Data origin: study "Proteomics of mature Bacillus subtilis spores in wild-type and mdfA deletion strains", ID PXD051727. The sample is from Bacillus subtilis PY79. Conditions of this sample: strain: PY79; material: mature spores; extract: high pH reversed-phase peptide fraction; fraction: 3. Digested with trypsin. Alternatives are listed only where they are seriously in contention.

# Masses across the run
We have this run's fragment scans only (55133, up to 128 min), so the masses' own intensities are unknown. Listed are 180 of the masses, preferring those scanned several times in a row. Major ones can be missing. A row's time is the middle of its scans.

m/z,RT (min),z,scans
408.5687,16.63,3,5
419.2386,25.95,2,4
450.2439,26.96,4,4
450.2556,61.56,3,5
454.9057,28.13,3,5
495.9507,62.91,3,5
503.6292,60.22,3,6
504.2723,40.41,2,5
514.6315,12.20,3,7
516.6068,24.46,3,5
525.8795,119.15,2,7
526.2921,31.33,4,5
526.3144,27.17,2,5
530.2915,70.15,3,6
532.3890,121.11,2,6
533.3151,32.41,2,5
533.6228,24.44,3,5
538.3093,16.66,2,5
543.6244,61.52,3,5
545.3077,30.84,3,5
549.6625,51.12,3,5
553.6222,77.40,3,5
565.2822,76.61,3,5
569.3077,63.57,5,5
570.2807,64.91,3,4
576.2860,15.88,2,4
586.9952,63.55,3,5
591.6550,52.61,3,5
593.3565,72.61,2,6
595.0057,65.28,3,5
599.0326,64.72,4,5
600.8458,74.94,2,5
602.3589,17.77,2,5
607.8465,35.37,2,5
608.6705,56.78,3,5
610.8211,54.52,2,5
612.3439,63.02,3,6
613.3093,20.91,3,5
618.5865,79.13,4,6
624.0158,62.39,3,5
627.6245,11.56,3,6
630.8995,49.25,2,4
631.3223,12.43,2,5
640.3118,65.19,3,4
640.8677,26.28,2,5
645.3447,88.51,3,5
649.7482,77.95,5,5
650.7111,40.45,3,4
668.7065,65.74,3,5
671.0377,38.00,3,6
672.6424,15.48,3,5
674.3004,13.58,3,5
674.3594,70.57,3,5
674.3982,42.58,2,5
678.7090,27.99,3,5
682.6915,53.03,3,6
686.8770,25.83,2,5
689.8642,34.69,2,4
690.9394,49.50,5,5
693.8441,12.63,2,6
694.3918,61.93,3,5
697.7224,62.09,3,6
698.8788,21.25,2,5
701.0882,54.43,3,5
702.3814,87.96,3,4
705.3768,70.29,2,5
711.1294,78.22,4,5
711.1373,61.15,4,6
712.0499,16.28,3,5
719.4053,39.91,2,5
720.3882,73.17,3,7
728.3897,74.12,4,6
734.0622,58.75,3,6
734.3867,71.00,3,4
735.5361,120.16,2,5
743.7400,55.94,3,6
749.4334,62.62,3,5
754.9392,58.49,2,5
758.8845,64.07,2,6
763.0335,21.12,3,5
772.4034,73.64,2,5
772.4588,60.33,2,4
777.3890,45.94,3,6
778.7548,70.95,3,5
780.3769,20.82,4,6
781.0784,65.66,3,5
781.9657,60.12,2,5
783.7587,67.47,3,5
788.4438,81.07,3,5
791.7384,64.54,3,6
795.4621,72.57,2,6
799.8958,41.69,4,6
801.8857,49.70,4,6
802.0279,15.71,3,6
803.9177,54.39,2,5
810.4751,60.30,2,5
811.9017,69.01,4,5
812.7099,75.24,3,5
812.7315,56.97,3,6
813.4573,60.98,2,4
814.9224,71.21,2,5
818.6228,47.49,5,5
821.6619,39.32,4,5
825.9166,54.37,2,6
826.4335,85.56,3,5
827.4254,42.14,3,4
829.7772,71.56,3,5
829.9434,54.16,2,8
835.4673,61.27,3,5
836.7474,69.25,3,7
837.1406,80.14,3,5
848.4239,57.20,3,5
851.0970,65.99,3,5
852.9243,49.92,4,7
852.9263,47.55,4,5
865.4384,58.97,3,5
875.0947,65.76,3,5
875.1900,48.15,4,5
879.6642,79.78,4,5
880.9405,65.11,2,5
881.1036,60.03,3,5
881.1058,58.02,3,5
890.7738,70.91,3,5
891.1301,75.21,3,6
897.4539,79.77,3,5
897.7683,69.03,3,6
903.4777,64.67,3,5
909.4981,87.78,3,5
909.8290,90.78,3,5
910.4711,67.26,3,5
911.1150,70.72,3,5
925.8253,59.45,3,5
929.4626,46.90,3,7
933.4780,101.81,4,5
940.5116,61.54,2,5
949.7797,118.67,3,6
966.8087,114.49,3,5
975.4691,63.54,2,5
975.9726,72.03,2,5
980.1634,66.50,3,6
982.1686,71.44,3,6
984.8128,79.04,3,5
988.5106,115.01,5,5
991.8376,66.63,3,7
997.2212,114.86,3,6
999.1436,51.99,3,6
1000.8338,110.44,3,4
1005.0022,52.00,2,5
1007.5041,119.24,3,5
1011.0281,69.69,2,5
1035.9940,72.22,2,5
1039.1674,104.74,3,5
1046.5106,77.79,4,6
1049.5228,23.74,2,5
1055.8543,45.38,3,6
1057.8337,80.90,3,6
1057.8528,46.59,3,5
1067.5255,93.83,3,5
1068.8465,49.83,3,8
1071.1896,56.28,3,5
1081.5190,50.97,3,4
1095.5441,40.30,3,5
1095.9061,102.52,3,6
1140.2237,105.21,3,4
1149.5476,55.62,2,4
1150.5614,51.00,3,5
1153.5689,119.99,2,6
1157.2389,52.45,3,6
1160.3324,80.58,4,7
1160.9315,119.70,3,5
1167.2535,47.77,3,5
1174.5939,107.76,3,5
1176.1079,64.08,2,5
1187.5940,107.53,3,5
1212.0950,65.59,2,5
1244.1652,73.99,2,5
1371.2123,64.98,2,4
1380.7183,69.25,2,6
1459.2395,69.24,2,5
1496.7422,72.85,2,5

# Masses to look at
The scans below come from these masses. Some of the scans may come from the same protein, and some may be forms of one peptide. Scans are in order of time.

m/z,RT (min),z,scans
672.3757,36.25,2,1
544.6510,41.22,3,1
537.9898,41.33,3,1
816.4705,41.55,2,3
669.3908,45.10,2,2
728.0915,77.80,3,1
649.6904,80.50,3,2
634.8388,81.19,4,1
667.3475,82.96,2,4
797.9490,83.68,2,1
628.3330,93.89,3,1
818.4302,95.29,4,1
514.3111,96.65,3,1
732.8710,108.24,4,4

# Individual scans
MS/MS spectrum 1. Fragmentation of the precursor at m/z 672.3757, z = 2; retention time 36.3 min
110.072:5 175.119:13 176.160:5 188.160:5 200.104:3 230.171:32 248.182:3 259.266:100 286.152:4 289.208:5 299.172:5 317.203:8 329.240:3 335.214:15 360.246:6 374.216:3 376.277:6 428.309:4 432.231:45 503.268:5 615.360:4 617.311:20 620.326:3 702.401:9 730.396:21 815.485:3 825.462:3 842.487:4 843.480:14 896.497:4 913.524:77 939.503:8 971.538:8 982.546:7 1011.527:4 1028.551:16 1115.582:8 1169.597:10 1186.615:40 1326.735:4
Candidate: [+229.1629]-SNANLLQAQR, 90%
Assignments:
175.119: y1
374.216: y3
615.360: y5
913.524: y8
317.203: b1
286.152: y2-NH3
896.497: y8-NH3
825.462: b6-NH3
289.208: a1
299.172: int ANL
230.171: cleaved tag

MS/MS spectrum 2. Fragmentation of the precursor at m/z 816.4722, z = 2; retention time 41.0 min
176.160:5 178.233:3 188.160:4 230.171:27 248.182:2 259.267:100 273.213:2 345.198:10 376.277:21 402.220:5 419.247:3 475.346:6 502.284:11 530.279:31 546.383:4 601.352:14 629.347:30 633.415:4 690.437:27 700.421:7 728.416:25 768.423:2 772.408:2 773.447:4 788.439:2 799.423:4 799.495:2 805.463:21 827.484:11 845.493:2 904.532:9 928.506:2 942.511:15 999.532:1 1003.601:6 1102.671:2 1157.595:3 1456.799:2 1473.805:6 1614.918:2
Candidate: [+229.1629]-DGQVVVN[+0.9840]GSAVK[+229.1629], 99%
Assignments:
376.277: y1
475.346: y2
546.383: y3
633.415: y4
690.437: y5
805.463: y6
904.532: y7
1003.601: y8
1102.671: y9
345.198: b1
402.220: b2
530.279: b3
629.347: b4
728.416: b5
827.484: b6
942.511: b7
999.532: b8
1157.595: b10
788.439: y6-NH3
502.284: a3
601.352: a4
700.421: a5
799.495: a6
230.171: cleaved tag

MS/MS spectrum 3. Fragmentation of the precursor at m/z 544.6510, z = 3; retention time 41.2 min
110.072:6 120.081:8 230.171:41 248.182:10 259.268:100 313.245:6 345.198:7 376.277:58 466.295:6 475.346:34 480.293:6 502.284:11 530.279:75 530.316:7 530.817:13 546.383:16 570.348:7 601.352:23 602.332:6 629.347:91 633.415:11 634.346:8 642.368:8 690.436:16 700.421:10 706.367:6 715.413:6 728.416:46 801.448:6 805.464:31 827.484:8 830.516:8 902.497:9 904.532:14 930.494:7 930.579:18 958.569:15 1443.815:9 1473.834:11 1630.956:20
Same neutral mass as scan 2, at another charge and at about the same time. The peaks in common include that scan's b6, y1, y2, y3, y4, y5, y6 and y7.
Candidate: [+229.1629]-DGQVVVN[+0.9840]GSAVK[+229.1629], 99%
Assignments:
376.277: y1
475.346: y2
546.383: y3
633.415: y4
690.436: y5
805.464: y6
904.532: y7
345.198: b1
530.279: b3
629.347: b4
728.416: b5
827.484: b6
502.284: a3
601.352: a4
700.421: a5
230.171: cleaved tag

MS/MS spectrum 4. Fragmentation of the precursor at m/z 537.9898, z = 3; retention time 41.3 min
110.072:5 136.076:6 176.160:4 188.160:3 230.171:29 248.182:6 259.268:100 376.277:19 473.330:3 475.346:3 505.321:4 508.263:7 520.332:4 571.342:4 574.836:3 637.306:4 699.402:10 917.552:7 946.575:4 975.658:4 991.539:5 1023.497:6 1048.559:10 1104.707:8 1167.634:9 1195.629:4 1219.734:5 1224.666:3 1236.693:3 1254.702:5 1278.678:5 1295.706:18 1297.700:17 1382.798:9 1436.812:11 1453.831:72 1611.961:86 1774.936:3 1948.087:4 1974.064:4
Candidate: [+229.1629]-YDELK[+229.1629]EK[+229.1629], 90%
Assignments:
376.277: y1
505.321: y2
975.658: y4
1104.707: y5
1219.734: y6
508.263: b2
637.306: b3
1236.693: b6
1611.961: precursor
136.076: immonium Y
230.171: cleaved tag

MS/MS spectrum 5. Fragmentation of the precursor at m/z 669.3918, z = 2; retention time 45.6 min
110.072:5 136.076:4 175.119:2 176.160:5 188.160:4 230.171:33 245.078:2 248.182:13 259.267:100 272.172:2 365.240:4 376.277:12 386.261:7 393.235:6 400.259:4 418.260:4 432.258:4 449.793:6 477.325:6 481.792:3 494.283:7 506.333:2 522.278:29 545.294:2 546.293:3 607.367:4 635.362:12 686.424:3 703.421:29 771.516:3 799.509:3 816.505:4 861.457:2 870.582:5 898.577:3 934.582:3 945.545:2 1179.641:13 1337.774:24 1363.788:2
Candidate: [+229.1629]-YEIPETK[+229.1629], 99%
Assignments:
376.277: y1
477.325: y2
703.421: y4
816.505: y5
945.545: y6
393.235: b1
522.278: b2
635.362: b3
861.457: b5
365.240: a1
494.283: a2
607.367: a3
1337.774: precursor
136.076: immonium Y
230.171: cleaved tag

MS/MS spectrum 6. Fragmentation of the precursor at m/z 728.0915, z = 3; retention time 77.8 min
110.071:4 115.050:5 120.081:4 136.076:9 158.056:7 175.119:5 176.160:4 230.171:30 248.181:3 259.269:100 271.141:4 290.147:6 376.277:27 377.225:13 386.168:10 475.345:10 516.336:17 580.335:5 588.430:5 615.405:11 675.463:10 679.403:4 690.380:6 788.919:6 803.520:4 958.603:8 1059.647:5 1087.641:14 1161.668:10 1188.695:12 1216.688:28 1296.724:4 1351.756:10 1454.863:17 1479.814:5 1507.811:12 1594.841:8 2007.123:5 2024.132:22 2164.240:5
Candidate: [+229.1629]-EK[+229.1629]IEEEYQSLVK[+229.1629], 99%
Assignments:
376.277: y1
475.345: y2
588.430: y3
675.463: y4
803.520: y5
958.603: b4
1087.641: b5
1216.688: b6
690.380: b7^2
1507.811: b8
1594.841: b9
788.919: b9-H2O^2
1059.647: a5
1188.695: a6
1479.814: a8
136.076: immonium Y
230.171: cleaved tag

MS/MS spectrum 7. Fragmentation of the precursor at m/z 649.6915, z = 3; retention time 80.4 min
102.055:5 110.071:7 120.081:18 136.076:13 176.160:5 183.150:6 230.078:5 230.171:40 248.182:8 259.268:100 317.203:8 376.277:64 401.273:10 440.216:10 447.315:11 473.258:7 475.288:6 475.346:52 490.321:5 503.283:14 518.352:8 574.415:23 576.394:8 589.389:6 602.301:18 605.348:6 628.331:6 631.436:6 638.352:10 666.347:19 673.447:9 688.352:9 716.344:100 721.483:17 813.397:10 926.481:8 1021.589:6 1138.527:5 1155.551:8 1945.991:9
Candidate: [+229.1629]-DQENPLNDAFVVK[+229.1629], 99%
Assignments:
376.277: y1
475.346: y2
574.415: y3
721.483: y4
1021.589: y7
473.258: b2
602.301: b3
716.344: b4
813.397: b5
926.481: b6
1155.551: b8
1138.527: b8-NH3
317.203: a1
688.352: a4
230.078: int ND
440.216: int PLND
102.055: immonium E
120.081: immonium F
230.171: cleaved tag

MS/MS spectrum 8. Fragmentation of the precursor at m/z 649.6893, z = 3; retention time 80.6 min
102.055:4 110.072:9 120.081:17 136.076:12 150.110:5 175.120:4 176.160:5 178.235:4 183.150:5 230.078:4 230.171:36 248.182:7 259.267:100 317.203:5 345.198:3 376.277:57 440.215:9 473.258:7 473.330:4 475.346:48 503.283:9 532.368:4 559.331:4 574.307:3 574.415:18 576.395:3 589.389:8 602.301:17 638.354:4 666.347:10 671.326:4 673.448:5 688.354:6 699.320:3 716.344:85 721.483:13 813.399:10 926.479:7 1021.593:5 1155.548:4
Same precursor as scan 7 and at about the same time. The peaks in common include that scan's b5, b6, b8, y1, y2, y3, y4 and y7.
Candidate: [+229.1629]-DQENPLNDAFVVK[+229.1629], 99%
Assignments:
376.277: y1
475.346: y2
574.415: y3
721.483: y4
1021.593: y7
345.198: b1
473.258: b2
602.301: b3
716.344: b4
813.399: b5
926.479: b6
1155.548: b8
559.331: y8-NH3^2
699.320: b4-NH3
317.203: a1
574.307: a3
230.078: int ND
440.215: int PLND
102.055: immonium E
120.081: immonium F
230.171: cleaved tag

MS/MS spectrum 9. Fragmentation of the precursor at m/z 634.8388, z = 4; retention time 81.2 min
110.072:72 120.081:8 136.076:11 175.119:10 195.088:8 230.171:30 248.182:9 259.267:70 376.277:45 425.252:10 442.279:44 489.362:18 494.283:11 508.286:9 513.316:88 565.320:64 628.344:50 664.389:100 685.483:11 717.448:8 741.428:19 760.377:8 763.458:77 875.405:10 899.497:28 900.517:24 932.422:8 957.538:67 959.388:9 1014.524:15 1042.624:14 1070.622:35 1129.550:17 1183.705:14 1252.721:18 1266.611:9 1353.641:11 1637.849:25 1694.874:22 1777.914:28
Candidate: [+229.1629]-YTAVVHGLISHDDGTIDAPIGR, 99%
Assignments:
175.119: y1
442.279: y4
513.316: y5
628.344: y6
741.428: y7
899.497: y9
1014.524: y10
1129.550: y11
1266.611: y12
1353.641: y13
494.283: b2
565.320: b3
664.389: b4
763.458: b5
900.517: b6
957.538: b7
1070.622: b8
1183.705: b9
508.286: b12^3
1637.849: b13
1694.874: b14
425.252: y4-NH3
1252.721: b10-H2O
1777.914: b15-H2O
1042.624: a8
195.088: int HG
110.072: immonium H
136.076: immonium Y
230.171: cleaved tag

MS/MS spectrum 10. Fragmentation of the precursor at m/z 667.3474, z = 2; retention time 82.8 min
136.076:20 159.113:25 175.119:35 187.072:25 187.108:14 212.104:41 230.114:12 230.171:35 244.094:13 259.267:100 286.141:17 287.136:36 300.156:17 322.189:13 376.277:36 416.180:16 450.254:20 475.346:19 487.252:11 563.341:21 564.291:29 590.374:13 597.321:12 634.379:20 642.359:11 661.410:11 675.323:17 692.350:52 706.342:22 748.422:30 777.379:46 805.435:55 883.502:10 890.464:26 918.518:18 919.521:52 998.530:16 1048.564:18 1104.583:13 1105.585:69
Candidate: no reliable match

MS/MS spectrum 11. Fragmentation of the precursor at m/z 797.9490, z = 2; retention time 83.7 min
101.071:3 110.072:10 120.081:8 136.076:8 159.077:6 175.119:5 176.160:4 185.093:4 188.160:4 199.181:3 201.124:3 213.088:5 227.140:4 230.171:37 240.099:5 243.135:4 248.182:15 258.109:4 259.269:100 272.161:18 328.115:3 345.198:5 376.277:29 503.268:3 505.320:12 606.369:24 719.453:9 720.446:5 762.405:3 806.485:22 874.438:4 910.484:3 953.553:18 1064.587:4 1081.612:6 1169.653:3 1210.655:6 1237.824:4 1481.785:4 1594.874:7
Candidate: TGLIEQFSLTEK[+229.1629], 99%
Assignments:
376.277: y1
505.320: y2
606.369: y3
719.453: y4
806.485: y5
953.553: y6
1081.612: y7
1210.655: y8
159.077: b2
272.161: b3
1064.587: y7-NH3
101.071: immonium Q
120.081: immonium F
230.171: cleaved tag

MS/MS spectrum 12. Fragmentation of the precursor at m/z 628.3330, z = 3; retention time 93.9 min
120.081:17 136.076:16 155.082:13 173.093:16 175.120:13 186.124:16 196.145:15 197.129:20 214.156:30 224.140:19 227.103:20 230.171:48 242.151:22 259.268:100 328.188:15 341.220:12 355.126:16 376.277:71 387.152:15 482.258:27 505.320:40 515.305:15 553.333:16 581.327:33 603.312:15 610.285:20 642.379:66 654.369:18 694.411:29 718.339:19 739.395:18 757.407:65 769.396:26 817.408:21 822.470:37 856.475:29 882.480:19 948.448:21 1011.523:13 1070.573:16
Candidate: [+229.1629]-HDVLQLMVDEVAER, 99%
Assignments:
175.120: y1
603.312: y5
718.339: y6
817.408: y7
948.448: y8
482.258: b2
581.327: b3
694.411: b4
822.470: b5
553.333: a3
328.188: int DVL
341.220: int VLQ
230.171: cleaved tag

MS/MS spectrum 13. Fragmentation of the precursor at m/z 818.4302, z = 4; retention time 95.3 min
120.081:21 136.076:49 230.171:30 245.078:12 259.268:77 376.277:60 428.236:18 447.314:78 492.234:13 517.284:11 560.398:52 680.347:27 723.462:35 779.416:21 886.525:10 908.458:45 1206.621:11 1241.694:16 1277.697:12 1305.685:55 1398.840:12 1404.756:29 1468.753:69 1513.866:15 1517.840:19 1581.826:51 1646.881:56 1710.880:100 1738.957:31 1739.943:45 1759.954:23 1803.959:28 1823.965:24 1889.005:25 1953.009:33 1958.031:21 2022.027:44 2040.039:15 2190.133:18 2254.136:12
Candidate: [+229.1629]-TGEYVEFEAPLPEDM[+15.9949]AELIENLRK[+229.1629] selected as M+3, 60%; or [+229.1629]-M[+15.9949]NGK[+229.1629]NEGVYLELESVDEYYLAK[+229.1629] selected as M+3, 10%; or something else, 30%
Assignments (first sequence):
376.277: y1
517.284: b3
680.347: b4
779.416: b5
908.458: b6
1738.957: y13-CH4SO
120.081: immonium F
136.076: immonium Y
230.171: cleaved tag

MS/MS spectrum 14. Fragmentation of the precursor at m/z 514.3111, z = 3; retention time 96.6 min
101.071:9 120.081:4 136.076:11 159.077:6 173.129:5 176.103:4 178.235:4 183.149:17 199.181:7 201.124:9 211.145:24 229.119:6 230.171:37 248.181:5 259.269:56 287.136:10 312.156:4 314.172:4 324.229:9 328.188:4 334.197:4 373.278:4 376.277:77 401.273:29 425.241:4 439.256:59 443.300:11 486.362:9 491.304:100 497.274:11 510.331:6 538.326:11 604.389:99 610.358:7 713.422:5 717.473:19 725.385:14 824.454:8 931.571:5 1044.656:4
Candidate: TGQPLIDVILDK[+229.1629], 99%
Assignments:
376.277: y1
491.304: y2
604.389: y3
717.473: y4
931.571: y6
1044.656: y7
159.077: b2
287.136: b3
497.274: b5
610.358: b6
725.385: b7
824.454: b8
183.149: int PL-CO
201.124: int ID-CO
211.145: int PL
229.119: int ID
324.229: int PLI
328.188: int IDV
439.256: int PLID
538.326: int PLIDV
101.071: immonium Q
230.171: cleaved tag

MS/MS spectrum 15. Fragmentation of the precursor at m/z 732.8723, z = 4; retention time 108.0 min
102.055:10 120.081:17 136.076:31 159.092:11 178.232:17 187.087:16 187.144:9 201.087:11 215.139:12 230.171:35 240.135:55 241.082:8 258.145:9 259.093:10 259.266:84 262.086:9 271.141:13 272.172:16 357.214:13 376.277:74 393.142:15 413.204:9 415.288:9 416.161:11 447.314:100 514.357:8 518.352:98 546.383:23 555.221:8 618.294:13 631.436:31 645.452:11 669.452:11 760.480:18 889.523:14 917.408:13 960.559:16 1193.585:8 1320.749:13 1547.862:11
Candidate: unassigned

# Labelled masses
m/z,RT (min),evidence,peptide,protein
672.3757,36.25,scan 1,[+229.1629]-SNANLLQAQR,gntZ
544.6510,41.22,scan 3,[+229.1629]-DGQVVVN[+0.9840]GSAVK[+229.1629],ylyB
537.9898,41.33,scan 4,[+229.1629]-YDELK[+229.1629]EK[+229.1629],gntZ
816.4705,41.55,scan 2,[+229.1629]-DGQVVVN[+0.9840]GSAVK[+229.1629],ylyB
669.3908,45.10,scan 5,[+229.1629]-YEIPETK[+229.1629],ytrB
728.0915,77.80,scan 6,[+229.1629]-EK[+229.1629]IEEEYQSLVK[+229.1629],gyrA
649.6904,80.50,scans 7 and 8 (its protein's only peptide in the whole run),[+229.1629]-DQENPLNDAFVVK[+229.1629],ftsX (rests on one peptide)
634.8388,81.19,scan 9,[+229.1629]-YTAVVHGLISHDDGTIDAPIGR,ylyB
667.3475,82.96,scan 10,not assigned,-
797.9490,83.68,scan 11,TGLIEQFSLTEK[+229.1629],gyrA
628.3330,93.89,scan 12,[+229.1629]-HDVLQLMVDEVAER,ytrB
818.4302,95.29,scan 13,[+229.1629]-TGEYVEFEAPLPEDM[+15.9949]AELIENLRK[+229.1629] selected as M+3 (uncertain),"ylyB, if the peptide is right"
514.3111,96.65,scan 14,TGQPLIDVILDK[+229.1629],gntZ
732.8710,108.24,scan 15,not assigned,-

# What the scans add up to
- Scans 1, 4 and 14: 3 peptides of 6-phosphogluconate dehydrogenase, NAD(+)-dependent, decarboxylating (gntZ, P12013). These scans cover residues 111-117, 244-255 and 436-445 of its 468 residues.
- Scans 2, 3 and 9: 2 peptides of Uncharacterized RNA pseudouridine synthase YlyB (ylyB, Q45480). These scans cover residues 39-50 and 170-191 of its 303 residues. Scan 13 may belong here too.
- Scans 5 and 12: 2 peptides of ABC transporter ATP-binding protein YtrB (ytrB, O34641). These scans cover residues 116-122 and 163-176 of its 292 residues.
- Scans 6 and 11: 2 peptides of DNA gyrase subunit A (gyrA, P05653). These scans cover residues 408-419 and 438-449 of its 821 residues.